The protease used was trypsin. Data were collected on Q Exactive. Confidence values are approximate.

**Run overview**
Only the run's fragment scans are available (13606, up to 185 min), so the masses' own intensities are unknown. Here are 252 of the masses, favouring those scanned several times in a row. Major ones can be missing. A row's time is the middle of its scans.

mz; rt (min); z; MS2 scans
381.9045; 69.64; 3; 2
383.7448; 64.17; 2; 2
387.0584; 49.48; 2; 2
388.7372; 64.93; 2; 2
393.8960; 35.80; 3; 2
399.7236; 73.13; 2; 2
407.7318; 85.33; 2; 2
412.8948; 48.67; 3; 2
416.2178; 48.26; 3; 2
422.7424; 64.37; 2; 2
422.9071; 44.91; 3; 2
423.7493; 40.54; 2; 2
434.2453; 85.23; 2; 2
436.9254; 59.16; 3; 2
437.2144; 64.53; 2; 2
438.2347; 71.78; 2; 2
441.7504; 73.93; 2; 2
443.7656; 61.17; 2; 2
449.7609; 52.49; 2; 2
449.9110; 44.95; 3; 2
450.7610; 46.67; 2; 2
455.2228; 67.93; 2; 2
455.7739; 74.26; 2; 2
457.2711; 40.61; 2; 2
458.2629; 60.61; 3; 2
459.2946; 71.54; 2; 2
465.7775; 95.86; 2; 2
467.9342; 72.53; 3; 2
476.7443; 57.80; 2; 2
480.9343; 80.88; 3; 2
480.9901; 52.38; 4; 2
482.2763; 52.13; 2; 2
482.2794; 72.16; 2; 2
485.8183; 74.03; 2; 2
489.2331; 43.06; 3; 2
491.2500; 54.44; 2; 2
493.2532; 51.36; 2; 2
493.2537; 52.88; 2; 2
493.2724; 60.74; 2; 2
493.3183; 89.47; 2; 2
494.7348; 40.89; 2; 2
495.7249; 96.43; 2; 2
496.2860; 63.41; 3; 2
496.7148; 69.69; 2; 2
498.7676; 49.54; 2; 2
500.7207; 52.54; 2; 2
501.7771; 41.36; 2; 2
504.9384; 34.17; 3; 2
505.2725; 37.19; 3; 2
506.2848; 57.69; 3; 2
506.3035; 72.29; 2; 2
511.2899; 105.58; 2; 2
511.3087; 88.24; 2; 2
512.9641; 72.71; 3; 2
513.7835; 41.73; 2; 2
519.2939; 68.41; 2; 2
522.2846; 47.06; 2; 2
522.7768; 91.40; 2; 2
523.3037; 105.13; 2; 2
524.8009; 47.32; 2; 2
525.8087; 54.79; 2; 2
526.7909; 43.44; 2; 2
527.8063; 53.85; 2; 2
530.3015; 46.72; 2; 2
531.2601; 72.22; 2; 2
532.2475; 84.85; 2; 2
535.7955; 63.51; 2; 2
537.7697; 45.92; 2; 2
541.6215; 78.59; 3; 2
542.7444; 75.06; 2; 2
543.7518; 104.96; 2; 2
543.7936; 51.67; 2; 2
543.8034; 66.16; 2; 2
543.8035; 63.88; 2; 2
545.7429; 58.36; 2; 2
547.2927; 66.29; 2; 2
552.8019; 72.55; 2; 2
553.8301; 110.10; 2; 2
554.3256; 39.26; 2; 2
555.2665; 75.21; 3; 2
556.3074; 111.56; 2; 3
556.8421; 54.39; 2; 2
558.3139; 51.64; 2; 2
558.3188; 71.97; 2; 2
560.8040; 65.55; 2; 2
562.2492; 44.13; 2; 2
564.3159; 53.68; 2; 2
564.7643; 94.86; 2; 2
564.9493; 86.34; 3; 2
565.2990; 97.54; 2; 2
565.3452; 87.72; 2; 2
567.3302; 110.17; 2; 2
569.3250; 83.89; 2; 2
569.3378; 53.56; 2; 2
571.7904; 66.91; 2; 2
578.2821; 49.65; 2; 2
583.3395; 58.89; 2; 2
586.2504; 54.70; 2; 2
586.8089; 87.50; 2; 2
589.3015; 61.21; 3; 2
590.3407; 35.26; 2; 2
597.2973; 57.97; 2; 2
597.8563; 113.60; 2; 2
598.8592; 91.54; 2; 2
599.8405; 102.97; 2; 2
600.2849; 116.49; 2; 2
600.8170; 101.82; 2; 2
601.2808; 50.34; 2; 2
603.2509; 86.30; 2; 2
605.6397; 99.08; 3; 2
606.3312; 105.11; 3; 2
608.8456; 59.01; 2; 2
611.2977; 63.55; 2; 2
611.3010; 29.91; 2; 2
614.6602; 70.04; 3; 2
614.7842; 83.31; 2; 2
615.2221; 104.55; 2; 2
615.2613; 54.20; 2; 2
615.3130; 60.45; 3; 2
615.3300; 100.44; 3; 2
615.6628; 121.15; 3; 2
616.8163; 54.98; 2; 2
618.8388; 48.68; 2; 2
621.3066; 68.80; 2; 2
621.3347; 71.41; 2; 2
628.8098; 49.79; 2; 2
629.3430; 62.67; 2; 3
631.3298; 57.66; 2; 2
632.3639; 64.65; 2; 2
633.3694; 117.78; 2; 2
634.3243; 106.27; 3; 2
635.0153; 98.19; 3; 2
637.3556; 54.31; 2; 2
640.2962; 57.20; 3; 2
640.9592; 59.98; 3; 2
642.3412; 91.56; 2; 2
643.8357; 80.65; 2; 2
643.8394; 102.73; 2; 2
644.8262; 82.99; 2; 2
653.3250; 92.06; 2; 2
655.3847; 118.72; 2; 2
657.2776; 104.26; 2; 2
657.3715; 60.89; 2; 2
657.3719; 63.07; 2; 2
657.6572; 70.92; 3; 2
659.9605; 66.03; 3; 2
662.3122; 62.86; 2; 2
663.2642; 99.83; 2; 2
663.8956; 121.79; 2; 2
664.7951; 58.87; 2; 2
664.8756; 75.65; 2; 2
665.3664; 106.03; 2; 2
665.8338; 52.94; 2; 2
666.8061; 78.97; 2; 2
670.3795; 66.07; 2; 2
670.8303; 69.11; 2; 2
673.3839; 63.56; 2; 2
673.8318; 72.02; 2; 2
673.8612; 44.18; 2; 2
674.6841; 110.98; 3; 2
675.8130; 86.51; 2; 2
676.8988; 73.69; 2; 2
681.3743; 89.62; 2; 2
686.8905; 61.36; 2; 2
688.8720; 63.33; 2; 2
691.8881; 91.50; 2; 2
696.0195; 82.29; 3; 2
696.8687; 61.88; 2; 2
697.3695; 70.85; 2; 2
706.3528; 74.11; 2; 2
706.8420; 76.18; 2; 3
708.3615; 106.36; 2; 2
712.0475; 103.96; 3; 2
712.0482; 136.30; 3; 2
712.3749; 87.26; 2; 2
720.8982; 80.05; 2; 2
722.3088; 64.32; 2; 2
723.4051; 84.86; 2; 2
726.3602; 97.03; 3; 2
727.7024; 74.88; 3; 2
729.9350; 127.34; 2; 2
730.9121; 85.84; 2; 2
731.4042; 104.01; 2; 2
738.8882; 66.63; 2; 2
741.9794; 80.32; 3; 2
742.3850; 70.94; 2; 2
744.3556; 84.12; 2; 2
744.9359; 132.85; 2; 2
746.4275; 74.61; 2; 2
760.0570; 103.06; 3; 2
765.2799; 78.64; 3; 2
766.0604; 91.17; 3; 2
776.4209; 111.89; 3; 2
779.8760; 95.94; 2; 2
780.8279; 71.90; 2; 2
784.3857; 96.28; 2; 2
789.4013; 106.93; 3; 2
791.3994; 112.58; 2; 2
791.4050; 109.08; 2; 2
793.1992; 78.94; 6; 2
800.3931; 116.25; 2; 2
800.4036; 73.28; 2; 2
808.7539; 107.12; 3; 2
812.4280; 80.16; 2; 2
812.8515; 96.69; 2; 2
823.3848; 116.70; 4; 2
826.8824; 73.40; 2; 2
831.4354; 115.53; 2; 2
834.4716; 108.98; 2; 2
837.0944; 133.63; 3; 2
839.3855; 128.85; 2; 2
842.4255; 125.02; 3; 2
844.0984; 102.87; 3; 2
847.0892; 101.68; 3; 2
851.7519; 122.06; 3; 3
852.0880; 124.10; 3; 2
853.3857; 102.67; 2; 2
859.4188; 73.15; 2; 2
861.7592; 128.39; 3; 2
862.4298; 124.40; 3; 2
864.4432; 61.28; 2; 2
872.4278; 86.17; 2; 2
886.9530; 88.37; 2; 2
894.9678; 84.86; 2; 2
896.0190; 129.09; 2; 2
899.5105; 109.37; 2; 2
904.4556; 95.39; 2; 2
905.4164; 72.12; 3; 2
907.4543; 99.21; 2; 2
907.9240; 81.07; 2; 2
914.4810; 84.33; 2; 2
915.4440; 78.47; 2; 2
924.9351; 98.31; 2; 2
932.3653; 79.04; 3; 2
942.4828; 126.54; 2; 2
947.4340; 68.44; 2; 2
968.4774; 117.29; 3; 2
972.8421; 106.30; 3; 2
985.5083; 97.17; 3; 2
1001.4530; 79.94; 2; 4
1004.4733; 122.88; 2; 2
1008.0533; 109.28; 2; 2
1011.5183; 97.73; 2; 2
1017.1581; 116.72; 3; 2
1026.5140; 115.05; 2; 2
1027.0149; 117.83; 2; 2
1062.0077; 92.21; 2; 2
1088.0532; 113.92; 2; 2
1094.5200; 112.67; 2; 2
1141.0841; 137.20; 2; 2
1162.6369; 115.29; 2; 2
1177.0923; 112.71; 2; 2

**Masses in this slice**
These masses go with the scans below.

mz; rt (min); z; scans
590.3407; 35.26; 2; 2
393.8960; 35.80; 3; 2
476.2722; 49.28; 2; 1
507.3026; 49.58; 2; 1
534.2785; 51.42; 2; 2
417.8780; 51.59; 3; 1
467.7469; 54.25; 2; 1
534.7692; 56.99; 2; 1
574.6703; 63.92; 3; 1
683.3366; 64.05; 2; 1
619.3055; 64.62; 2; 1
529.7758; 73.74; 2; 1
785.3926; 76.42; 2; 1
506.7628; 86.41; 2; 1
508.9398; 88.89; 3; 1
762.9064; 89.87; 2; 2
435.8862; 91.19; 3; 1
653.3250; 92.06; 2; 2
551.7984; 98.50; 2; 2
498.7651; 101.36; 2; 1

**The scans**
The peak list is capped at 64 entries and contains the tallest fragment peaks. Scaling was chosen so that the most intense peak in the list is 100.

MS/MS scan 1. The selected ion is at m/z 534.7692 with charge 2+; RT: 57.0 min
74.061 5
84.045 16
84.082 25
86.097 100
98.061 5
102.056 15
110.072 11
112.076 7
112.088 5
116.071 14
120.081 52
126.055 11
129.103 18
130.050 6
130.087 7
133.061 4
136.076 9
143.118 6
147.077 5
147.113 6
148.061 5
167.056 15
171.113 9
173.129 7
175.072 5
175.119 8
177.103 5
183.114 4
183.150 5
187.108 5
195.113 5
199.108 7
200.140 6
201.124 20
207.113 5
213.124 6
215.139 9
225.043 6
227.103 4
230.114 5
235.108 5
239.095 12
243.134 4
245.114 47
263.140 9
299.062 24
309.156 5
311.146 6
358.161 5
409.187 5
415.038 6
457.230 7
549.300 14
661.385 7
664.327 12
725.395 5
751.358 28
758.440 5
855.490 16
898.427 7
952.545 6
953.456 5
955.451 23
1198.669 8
Possible sequences:
- LGFSN(+0.98)SLSSR 99%
Fragment matches: 86.097 immonium L/I; 112.088 immonium R-NH3; 120.081 immonium F; 143.118 a2; 171.113 b2; 175.119 y1; 549.300 y5; 664.327 y6; 751.358 y7; 898.427 y8; 955.451 y9

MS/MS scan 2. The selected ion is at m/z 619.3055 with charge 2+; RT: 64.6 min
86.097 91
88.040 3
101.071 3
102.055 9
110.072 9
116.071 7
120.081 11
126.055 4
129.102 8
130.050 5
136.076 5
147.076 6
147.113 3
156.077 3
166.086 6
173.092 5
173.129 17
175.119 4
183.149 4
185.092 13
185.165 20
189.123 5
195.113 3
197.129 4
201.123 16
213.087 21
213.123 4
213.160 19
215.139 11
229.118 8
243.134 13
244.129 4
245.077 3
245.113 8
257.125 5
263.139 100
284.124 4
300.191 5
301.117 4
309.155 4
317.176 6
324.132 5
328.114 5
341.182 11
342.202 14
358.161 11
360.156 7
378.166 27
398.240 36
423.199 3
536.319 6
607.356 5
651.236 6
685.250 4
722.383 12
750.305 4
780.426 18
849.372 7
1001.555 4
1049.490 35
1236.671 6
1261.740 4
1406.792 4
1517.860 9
Possible sequences:
- SLVVHADPDDLG 80%
Fragment matches: 86.097 immonium L/I; 88.040 immonium D; 110.072 immonium H; 173.129 a2; 189.123 y2; 201.123 b2; 284.124 int(ADP); 300.191 b3; 324.132 int(HAD); 328.114 int(DPD); 423.199 int(VHAD); 536.319 b5; 607.356 b6; 722.383 b7; 1049.490 b10

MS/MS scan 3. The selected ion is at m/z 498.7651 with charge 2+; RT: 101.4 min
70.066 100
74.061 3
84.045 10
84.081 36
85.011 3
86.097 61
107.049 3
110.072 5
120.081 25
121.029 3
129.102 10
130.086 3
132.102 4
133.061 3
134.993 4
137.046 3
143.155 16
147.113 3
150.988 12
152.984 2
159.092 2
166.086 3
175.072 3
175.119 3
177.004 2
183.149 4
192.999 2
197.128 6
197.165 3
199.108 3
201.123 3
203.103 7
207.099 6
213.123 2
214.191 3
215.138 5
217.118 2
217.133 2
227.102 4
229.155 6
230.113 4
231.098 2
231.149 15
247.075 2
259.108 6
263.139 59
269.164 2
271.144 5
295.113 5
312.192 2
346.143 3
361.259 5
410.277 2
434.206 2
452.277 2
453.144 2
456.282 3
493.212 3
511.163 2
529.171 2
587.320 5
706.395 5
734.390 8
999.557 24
Possible sequences:
- KIVDMFPF 90%
Fragment matches: 70.066 immonium P; 84.081 immonium K-NH3; 86.097 immonium L/I; 120.081 immonium F; 166.086 y1; 214.191 a2; 247.075 int(DM); 263.139 y2; 346.143 int(VDM); 456.282 b4; 493.212 int(VDMF); 587.320 b5; 706.395 a6; 734.390 b6

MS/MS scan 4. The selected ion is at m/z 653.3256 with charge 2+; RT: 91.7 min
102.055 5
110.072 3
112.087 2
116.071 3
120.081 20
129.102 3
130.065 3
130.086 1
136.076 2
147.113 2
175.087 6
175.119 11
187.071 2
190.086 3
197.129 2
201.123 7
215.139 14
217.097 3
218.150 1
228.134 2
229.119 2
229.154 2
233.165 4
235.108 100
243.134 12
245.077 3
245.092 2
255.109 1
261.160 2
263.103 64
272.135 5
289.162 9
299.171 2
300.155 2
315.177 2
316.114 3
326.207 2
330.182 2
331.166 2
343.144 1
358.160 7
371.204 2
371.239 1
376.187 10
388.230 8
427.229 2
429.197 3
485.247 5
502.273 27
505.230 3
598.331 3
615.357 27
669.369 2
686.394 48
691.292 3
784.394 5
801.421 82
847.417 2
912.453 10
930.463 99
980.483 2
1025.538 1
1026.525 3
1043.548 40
Possible sequences:
- DFLEDALNVNR 99%
Fragment matches: 102.055 immonium E; 112.087 immonium R-NH3; 120.081 immonium F; 175.119 y1; 187.071 int(DA); 215.139 int(LE-CO); 228.134 int(LN); 233.165 int(FL-CO); 235.108 a2; 243.134 int(LE); 245.077 int(ED); 245.092 b2-H2O; 261.160 int(FL); 263.103 b2; 272.135 y2-NH3; 289.162 y2; 299.171 int(ALN); 300.155 int(DAL); 316.114 int(EDA); 358.160 int(LED); 371.204 y3-NH3; 376.187 b3; 388.230 y3; 429.197 int(LEDA); 485.247 y4-NH3; 502.273 y4; 505.230 b4; 598.331 y5-NH3; 615.357 y5; 669.369 y6-NH3; 686.394 y6; 691.292 b6; 784.394 y7-NH3; 801.421 y7; 912.453 y8-H2O; 930.463 y8; 1025.538 y9-H2O; 1026.525 y9-NH3; 1043.548 y9

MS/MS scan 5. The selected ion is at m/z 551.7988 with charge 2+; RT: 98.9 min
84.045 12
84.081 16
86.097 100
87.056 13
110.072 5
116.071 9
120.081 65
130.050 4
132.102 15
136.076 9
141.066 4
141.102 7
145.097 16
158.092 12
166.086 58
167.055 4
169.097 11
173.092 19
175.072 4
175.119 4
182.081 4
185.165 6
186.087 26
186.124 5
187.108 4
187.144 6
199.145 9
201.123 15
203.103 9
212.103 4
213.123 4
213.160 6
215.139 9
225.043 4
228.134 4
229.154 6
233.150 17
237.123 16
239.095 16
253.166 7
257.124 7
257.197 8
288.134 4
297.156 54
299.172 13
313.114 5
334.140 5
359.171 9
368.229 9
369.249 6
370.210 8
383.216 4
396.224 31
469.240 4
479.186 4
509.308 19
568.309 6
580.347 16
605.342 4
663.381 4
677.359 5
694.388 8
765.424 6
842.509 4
Possible sequences:
- ATPAQVLANAF 99%
Fragment matches: 84.045 immonium Q-NH3; 86.097 immonium L/I; 87.056 immonium N; 120.081 immonium F; 145.097 a2; 166.086 y1; 173.092 b2; 237.123 y2; 257.124 int(ANA); 297.156 int(PAQ); 299.172 int(AQV); 334.140 y3-NH3; 370.210 int(LANA); 396.224 int(PAQV); 469.240 b5; 509.308 int(PAQVL); 568.309 b6; 580.347 int(PAQVLA); 663.381 b7-H2O

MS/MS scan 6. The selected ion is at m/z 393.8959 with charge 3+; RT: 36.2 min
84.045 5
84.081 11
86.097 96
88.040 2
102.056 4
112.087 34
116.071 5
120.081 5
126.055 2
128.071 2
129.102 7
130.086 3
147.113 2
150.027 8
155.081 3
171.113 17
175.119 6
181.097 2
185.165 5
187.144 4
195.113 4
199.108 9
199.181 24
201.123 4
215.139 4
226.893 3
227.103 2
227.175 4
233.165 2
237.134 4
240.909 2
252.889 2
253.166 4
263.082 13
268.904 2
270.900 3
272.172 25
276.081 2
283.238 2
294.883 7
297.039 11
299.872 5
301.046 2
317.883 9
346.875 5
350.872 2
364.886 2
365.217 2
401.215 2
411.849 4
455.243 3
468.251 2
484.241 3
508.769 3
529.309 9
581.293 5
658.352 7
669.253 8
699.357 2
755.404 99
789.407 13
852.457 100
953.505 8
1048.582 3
Possible sequences:
- IITPPEKEPR 99%
Fragment matches: 84.045 immonium E-H2O; 84.081 immonium K-NH3; 86.097 immonium L/I; 102.056 immonium E; 112.087 immonium R-NH3; 171.113 int(TP-CO); 175.119 y1; 181.097 int(TP-H2O); 187.144 int(IT-CO); 195.113 int(PP); 199.108 int(TP); 199.181 a2; 215.139 int(IT); 227.103 int(PE); 227.175 b2; 272.172 y2; 401.215 y3; 468.251 y8-H2O(2+); 484.241 int(PEKE); 529.309 y4; 581.293 int(PPEKE); 658.352 y5; 755.404 y6; 852.457 y7; 953.505 y8; 1048.582 y9-H2O

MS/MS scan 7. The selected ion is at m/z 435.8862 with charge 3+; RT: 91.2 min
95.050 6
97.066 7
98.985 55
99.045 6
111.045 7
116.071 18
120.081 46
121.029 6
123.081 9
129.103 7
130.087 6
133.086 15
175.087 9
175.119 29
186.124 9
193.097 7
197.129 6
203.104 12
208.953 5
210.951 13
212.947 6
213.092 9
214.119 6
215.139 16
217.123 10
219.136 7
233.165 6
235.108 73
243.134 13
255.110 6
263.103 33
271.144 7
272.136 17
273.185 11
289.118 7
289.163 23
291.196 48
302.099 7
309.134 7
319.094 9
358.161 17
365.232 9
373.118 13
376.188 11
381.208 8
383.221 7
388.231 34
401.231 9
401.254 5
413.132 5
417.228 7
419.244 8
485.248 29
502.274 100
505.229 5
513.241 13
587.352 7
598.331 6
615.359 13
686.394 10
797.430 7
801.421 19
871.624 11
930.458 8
The same neutral mass as scan 4, at another charge and at about the same time. Recurring here: that scan's y1, y2, y3, y4, y5, y6, y7 and y8.
Possible sequences:
- DFLEDALNVNR 99%
Fragment matches: 120.081 immonium F; 175.119 y1; 186.124 int(NV-CO); 214.119 int(NV); 215.139 int(LE-CO); 235.108 a2; 243.134 int(LE); 263.103 b2; 272.136 y2-NH3; 289.163 y2; 358.161 int(LED); 376.188 b3; 388.231 y3; 485.248 y4-NH3; 502.274 y4; 505.229 b4; 598.331 y5-NH3; 615.359 y5; 686.394 y6; 801.421 y7; 930.458 y8

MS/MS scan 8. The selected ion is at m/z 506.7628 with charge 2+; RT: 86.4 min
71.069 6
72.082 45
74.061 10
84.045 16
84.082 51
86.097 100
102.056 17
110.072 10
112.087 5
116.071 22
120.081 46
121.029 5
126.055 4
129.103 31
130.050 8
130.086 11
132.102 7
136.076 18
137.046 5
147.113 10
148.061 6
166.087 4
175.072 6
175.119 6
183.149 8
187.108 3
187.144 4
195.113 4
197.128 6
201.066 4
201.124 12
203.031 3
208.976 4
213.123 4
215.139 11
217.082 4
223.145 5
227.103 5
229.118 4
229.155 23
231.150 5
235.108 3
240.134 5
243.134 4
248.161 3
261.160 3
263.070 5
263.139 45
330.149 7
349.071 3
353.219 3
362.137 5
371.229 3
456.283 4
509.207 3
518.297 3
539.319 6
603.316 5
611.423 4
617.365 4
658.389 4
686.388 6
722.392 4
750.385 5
Relative to scan 3, the neutral mass is about 16.00 Da heavier. Recurring here: that scan's b4, y1 and y2. Shifted by that mass: that scan's b5 to 603.316, b6 to 750.385.
Possible sequences:
- KIVDM(+15.99)FPF 50%
Fragment matches: 72.082 immonium V; 84.082 immonium K-NH3; 86.097 immonium L/I; 120.081 immonium F; 166.087 y1; 263.139 y2; 362.137 int(VDM(+15.99)); 456.283 b4; 509.207 int(VDM(+15.99)F); 539.319 b5-CH4SO; 603.316 b5; 686.388 b6-CH4SO; 722.392 a6; 750.385 b6

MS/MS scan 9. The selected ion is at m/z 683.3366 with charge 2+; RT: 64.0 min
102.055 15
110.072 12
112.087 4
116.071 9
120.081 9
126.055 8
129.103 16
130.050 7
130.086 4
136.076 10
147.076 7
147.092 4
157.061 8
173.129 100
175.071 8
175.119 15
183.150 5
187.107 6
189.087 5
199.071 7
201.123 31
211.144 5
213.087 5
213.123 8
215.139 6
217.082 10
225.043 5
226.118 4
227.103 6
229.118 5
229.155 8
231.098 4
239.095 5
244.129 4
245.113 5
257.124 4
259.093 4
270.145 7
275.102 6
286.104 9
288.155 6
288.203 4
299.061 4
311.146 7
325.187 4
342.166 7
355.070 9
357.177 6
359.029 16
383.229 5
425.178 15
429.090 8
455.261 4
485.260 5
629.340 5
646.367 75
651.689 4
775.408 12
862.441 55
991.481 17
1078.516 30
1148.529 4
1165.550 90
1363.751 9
Possible sequences:
- SISSESEPFNLR 99%
Fragment matches: 102.055 immonium E; 112.087 immonium R-NH3; 120.081 immonium F; 147.076 int(SS-CO); 157.061 int(SS-H2O); 173.129 a2; 175.071 int(SS); 175.119 y1; 189.087 int(SE-CO); 199.071 int(SE-H2O); 201.123 b2; 217.082 int(SE); 227.103 int(EP); 270.145 b3-H2O; 288.155 b3; 288.203 y2; 357.177 b4-H2O; 629.340 y5-NH3; 646.367 y5; 775.408 y6; 862.441 y7; 991.481 y8; 1078.516 y9; 1148.529 y10-NH3; 1165.550 y10

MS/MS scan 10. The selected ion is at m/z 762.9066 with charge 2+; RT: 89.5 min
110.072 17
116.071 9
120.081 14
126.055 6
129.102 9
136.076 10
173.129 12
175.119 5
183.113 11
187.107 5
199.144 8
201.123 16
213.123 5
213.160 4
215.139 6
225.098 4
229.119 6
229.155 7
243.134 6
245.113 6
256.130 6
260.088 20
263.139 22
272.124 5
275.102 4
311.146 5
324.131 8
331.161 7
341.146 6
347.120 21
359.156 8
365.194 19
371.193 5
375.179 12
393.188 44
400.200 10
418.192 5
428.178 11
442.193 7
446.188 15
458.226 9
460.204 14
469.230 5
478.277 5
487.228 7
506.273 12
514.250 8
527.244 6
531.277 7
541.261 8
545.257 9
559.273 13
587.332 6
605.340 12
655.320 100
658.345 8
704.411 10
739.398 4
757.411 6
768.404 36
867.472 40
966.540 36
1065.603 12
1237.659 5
Possible sequences:
- LSSGDVVVIPASHPF 99%
Fragment matches: 110.072 immonium H; 120.081 immonium F; 173.129 a2; 183.113 b2-H2O; 199.144 int(VV); 201.123 b2; 213.160 int(VI); 225.098 int(SH); 256.130 int(PAS); 260.088 int(SGD); 263.139 y2; 272.124 int(GDV); 347.120 int(SSGD); 359.156 int(SGDV); 371.193 int(GDVV); 393.188 int(PASH); 400.200 y3; 442.193 b5-H2O; 460.204 b5; 487.228 y4; 531.277 a6; 541.261 b6-H2O; 559.273 b6; 655.320 y6; 658.345 b7; 739.398 b8-H2O; 757.411 b8; 768.404 y7; 867.472 y8; 966.540 y9; 1065.603 y10; 1237.659 y12

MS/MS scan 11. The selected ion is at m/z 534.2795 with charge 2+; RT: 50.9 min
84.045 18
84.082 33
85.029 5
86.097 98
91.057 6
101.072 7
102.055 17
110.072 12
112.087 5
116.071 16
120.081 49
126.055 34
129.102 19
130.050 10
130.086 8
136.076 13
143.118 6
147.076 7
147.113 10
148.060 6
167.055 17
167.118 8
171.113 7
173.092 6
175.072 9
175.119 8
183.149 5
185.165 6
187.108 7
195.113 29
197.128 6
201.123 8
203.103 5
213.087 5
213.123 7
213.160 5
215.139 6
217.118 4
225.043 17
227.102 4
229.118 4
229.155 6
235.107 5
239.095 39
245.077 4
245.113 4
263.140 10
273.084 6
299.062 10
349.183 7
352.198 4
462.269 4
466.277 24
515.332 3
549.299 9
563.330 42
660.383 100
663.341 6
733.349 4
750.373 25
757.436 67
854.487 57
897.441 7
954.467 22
Relative to scan 1, the neutral mass is about 0.98 Da lighter. The peaks in common include scan 1's b2, y1 and y5. Moved by the same mass: that scan's y6 to 663.341, y7 to 750.373, y8 to 897.441, y9 to 954.467.
Possible sequences:
- LGFSNSLSSR 99%
Fragment matches: 86.097 immonium L/I; 112.087 immonium R-NH3; 120.081 immonium F; 143.118 a2; 171.113 b2; 175.119 y1; 349.183 y3; 462.269 y4; 549.299 y5; 663.341 y6; 733.349 y7-NH3; 750.373 y7; 897.441 y8; 954.467 y9

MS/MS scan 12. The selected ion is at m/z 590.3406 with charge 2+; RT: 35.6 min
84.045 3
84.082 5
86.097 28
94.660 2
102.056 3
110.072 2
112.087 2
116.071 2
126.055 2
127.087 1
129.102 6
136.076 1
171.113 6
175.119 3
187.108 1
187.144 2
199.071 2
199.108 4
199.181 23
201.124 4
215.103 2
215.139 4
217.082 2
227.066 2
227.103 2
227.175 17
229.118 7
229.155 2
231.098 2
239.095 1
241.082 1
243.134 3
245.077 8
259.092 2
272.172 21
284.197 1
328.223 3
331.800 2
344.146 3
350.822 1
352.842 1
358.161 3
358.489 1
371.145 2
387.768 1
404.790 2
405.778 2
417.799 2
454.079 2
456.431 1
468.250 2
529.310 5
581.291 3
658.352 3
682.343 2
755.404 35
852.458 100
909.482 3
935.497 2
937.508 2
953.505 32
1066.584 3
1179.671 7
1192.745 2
Same neutral mass as scan 6, at another charge. Recurring here: that scan's b2, y1, y2, y4, y5, y6, y7 and y8.
Possible sequences:
- IITPPEKEPR 99%
Fragment matches: 84.045 immonium E-H2O; 84.082 immonium K-NH3; 86.097 immonium L/I; 102.056 immonium E; 112.087 immonium R-NH3; 171.113 int(TP-CO); 175.119 y1; 187.144 int(IT-CO); 199.108 int(TP); 199.181 a2; 215.139 int(IT); 227.103 int(PE); 227.175 b2; 272.172 y2; 328.223 b3; 468.250 y8-H2O(2+); 529.310 y4; 581.291 int(PPEKE); 658.352 y5; 755.404 y6; 852.458 y7; 935.497 y8-H2O; 953.505 y8; 1066.584 y9; 1179.671 prec

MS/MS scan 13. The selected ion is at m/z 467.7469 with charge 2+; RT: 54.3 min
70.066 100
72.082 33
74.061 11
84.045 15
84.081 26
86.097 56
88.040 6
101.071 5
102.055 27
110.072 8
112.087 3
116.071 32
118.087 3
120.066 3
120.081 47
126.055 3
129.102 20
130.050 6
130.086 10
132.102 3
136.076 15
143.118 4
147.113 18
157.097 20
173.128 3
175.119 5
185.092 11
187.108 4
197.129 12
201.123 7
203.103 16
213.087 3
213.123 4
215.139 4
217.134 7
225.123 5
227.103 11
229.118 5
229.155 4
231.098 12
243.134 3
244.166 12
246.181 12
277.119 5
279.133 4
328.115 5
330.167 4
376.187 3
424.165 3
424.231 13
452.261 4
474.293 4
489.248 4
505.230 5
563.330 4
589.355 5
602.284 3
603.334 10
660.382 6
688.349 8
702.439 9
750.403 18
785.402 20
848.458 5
Possible sequences:
- SPFDIEVK 65%
- SPFEVEVK 15%
More than one peptide fits the precursor and some of the fragments.
Fragment matches (top candidate): 70.066 immonium P; 72.082 immonium V; 84.045 immonium E-H2O; 84.081 immonium K-NH3; 86.097 immonium L/I; 88.040 immonium D; 102.055 immonium E; 120.081 immonium F; 129.102 y1-H2O; 130.086 y1-NH3; 147.113 y1; 157.097 a2; 185.092 b2; 201.123 int(DI-CO); 215.139 int(IE-CO); 225.123 int(IE-H2O); 229.118 int(DI); 229.155 y2-NH3; 243.134 int(IE); 246.181 y2; 376.187 int(FDI); 424.231 y7(2+); 505.230 int(FDIE); 602.284 int(PFDIE); 603.334 y5; 750.403 y6

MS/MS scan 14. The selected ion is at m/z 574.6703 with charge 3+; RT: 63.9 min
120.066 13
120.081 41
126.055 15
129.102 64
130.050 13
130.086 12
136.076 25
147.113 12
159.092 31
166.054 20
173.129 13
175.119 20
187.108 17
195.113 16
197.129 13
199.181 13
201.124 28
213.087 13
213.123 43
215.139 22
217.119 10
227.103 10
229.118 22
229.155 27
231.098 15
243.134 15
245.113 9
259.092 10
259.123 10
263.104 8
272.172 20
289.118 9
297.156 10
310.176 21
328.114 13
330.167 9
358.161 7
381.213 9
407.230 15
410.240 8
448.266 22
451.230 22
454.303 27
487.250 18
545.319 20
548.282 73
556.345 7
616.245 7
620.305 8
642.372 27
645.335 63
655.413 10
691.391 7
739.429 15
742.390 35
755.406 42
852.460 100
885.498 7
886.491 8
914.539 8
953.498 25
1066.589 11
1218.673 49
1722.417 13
Possible sequences:
- VKGGLSIITPPEKEPR via the M+1 peak 90%
Fragment matches: 175.119 y1; 272.172 y2; 655.413 b7; 755.406 y6; 852.460 y7; 953.498 y8; 1066.589 y9

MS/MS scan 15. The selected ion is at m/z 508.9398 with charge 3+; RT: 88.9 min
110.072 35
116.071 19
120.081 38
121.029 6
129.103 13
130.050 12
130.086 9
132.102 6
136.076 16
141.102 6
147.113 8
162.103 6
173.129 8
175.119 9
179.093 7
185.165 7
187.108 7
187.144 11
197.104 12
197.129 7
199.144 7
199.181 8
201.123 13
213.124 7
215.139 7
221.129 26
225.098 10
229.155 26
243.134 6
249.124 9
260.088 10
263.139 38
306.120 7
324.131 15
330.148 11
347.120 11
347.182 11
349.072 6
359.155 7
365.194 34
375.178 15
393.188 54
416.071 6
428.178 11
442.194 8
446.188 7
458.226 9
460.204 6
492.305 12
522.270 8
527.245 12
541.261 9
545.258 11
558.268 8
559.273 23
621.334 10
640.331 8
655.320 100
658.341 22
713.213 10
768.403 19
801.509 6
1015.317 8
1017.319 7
The same neutral mass as scan 10, in a different charge state. Shared peaks include that scan's b2, b5, b6, b7, y2, y6 and y7.
Possible sequences:
- LSSGDVVVIPASHPF 99%
Fragment matches: 110.072 immonium H; 120.081 immonium F; 173.129 a2; 201.123 b2; 260.088 int(SGD); 263.139 y2; 347.120 int(SSGD); 359.155 int(SGDV); 393.188 int(PASH); 442.194 b5-H2O; 460.204 b5; 541.261 b6-H2O; 558.268 y5; 559.273 b6; 640.331 b7-H2O; 655.320 y6; 658.341 b7; 768.403 y7

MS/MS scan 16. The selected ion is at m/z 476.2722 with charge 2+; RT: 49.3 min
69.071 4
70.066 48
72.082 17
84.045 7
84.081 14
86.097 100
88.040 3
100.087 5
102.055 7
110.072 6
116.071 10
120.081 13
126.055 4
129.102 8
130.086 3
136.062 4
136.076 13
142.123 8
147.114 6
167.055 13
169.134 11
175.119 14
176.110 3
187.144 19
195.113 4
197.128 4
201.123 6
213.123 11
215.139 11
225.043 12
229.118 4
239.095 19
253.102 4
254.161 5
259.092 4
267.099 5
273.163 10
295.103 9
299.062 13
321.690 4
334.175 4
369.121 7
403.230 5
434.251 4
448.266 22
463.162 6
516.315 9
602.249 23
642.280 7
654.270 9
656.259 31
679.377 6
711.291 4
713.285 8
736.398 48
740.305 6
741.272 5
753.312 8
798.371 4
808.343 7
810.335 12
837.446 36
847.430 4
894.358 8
Possible sequences:
- ITGYLVER via the M+1 peak 99%
Fragment matches: 72.082 immonium V; 84.045 immonium E-H2O; 86.097 immonium L/I; 102.055 immonium E; 136.076 immonium Y; 175.119 y1; 187.144 a2; 197.128 b2-H2O; 215.139 b2; 334.175 int(GYL); 403.230 y3; 516.315 y4; 679.377 y5; 736.398 y6; 837.446 y7

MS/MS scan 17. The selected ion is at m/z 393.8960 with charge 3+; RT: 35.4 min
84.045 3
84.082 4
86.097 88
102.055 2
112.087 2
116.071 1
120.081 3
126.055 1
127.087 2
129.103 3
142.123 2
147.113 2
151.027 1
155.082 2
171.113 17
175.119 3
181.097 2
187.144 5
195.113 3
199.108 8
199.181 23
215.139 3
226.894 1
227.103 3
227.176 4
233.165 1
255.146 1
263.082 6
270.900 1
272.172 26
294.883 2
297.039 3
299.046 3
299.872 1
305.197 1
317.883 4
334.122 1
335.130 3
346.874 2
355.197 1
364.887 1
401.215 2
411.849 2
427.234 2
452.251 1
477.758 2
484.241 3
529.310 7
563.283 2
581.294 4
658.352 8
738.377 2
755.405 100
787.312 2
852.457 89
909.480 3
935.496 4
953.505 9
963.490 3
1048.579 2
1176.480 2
The same precursor as scan 6. Recurring here: that scan's y1, y2, y3, y4, y5, y6, y7 and y8.
Possible sequences:
- IITPPEKEPR 99%
Fragment matches: 84.045 immonium E-H2O; 84.082 immonium K-NH3; 86.097 immonium L/I; 102.055 immonium E; 112.087 immonium R-NH3; 171.113 int(TP-CO); 175.119 y1; 181.097 int(TP-H2O); 187.144 int(IT-CO); 195.113 int(PP); 199.108 int(TP); 199.181 a2; 215.139 int(IT); 227.103 int(PE); 227.176 b2; 255.146 y2-NH3; 272.172 y2; 355.197 int(PEK); 401.215 y3; 452.251 int(PPEK); 484.241 int(PEKE); 529.310 y4; 581.294 int(PPEKE); 658.352 y5; 738.377 y6-NH3; 755.405 y6; 852.457 y7; 935.496 y8-H2O; 953.505 y8; 1048.579 y9-H2O

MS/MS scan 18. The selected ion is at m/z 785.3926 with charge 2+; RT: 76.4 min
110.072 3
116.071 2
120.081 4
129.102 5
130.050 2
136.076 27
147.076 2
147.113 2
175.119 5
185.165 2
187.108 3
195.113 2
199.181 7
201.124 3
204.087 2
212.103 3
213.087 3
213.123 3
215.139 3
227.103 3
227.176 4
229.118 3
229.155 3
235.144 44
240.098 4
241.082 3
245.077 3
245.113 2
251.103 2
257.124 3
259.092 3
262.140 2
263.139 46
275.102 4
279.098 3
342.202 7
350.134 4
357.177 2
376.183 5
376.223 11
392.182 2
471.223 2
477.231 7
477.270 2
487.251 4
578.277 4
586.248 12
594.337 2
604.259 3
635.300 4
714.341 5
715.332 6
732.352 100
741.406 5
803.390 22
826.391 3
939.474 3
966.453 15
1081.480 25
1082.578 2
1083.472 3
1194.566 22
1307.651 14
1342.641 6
Possible sequences:
- YVLLDYAPGTTNDK 99%
Fragment matches: 129.102 y1-H2O; 136.076 immonium Y; 147.113 y1; 199.181 int(LL-CO); 201.124 int(LD-CO); 227.176 int(LL); 229.118 int(LD); 235.144 a2; 245.113 y2-NH3; 251.103 int(DY-CO); 262.140 y2; 263.139 b2; 279.098 int(DY); 342.202 int(LLD); 350.134 int(DYA); 357.177 int(PGTT); 376.183 y3; 376.223 b3; 392.182 int(LDY); 471.223 int(PGTTN); 477.231 y4; 578.277 y5; 586.248 int(PGTTND); 635.300 y6; 714.341 y7-H2O; 715.332 y7-NH3; 732.352 y7; 803.390 y8; 966.453 y9; 1081.480 y10; 1194.566 y11; 1307.651 y12

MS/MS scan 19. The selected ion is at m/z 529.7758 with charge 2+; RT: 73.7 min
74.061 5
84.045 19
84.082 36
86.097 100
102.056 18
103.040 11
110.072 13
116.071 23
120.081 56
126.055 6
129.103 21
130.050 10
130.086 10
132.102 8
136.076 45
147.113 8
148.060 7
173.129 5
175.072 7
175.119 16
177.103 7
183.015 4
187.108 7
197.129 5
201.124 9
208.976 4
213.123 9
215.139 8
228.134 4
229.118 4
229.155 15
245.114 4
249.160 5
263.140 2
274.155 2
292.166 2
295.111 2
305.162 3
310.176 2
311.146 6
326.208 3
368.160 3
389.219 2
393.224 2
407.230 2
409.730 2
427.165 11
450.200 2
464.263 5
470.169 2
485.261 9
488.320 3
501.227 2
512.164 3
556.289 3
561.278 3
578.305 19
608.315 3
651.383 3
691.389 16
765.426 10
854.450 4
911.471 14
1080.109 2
Possible sequences:
- FGYINAAFR 99%
Fragment matches: 86.097 immonium L/I; 120.081 immonium F; 136.076 immonium Y; 175.119 y1; 177.103 a2; 228.134 int(IN); 305.162 y2-NH3; 368.160 b3; 393.224 y3; 464.263 y4; 561.278 y5-NH3; 578.305 y5; 691.389 y6; 854.450 y7; 911.471 y8

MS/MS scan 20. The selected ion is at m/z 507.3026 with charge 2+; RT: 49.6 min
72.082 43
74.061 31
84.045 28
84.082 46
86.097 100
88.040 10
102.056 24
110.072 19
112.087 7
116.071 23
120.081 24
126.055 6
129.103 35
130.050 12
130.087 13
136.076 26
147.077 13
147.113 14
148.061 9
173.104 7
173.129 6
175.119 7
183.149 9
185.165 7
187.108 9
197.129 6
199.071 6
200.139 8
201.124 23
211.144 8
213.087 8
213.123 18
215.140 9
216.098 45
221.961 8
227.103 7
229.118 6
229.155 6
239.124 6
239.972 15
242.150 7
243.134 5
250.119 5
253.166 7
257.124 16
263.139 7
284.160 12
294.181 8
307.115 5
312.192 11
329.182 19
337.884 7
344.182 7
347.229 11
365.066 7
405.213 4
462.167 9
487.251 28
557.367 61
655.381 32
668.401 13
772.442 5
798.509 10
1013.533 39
Possible sequences:
- TNLQPITVK 98%
Fragment matches: 72.082 immonium V; 74.061 a1; 84.045 immonium Q-NH3; 84.082 immonium K-NH3; 86.097 immonium L/I; 129.103 y1-H2O; 130.087 y1-NH3; 147.113 y1; 199.071 b2-NH3; 216.098 b2; 229.155 y2-NH3; 294.181 int(PIT-H2O); 312.192 int(PIT); 329.182 b3; 347.229 y3; 557.367 y5; 668.401 y6-NH3; 798.509 y7

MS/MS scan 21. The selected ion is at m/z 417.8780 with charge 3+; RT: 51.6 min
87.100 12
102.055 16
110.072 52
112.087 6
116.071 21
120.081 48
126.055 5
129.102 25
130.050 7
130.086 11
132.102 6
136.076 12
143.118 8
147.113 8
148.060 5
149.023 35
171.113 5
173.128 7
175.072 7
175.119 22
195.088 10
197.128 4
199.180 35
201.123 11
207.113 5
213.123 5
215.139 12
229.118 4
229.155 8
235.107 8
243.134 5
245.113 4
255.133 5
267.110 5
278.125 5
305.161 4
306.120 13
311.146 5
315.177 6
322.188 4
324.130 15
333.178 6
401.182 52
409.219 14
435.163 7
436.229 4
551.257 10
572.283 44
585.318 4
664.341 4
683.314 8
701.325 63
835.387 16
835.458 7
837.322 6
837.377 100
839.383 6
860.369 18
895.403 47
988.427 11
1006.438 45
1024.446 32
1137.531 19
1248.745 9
Possible sequences:
- LIEGHEYSFR via the M+1 peak 99%
Fragment matches: 102.055 immonium E; 110.072 immonium H; 112.087 immonium R-NH3; 120.081 immonium F; 136.076 immonium Y; 175.119 y1; 195.088 int(GH); 199.180 a2; 207.113 int(SF-CO); 215.139 int(IE-CO); 235.107 int(SF); 243.134 int(IE); 267.110 int(HE); 305.161 y2-NH3; 306.120 int(EGH-H2O); 322.188 y2; 324.130 int(EGH); 409.219 y3; 572.283 y4; 683.314 y5-H2O; 701.325 y5; 895.403 y7; 1006.438 y8-H2O; 1024.446 y8; 1137.531 y9

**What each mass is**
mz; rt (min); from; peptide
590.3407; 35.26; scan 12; IITPPEKEPR
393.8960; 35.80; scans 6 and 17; IITPPEKEPR
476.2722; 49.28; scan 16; ITGYLVER via the M+1 peak
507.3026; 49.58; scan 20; TNLQPITVK
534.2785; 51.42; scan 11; LGFSNSLSSR
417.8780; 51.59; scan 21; LIEGHEYSFR via the M+1 peak
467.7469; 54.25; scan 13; SPFDIEVK (uncertain)
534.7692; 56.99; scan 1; LGFSN(+0.98)SLSSR
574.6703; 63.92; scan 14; VKGGLSIITPPEKEPR via the M+1 peak
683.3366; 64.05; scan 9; SISSESEPFNLR
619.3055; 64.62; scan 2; SLVVHADPDDLG (uncertain)
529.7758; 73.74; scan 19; FGYINAAFR
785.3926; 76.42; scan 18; YVLLDYAPGTTNDK
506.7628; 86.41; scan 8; KIVDM(+15.99)FPF (uncertain)
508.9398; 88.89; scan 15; LSSGDVVVIPASHPF
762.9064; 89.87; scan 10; LSSGDVVVIPASHPF
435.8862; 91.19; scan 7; DFLEDALNVNR
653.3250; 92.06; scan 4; DFLEDALNVNR
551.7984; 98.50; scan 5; ATPAQVLANAF
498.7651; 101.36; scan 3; KIVDMFPF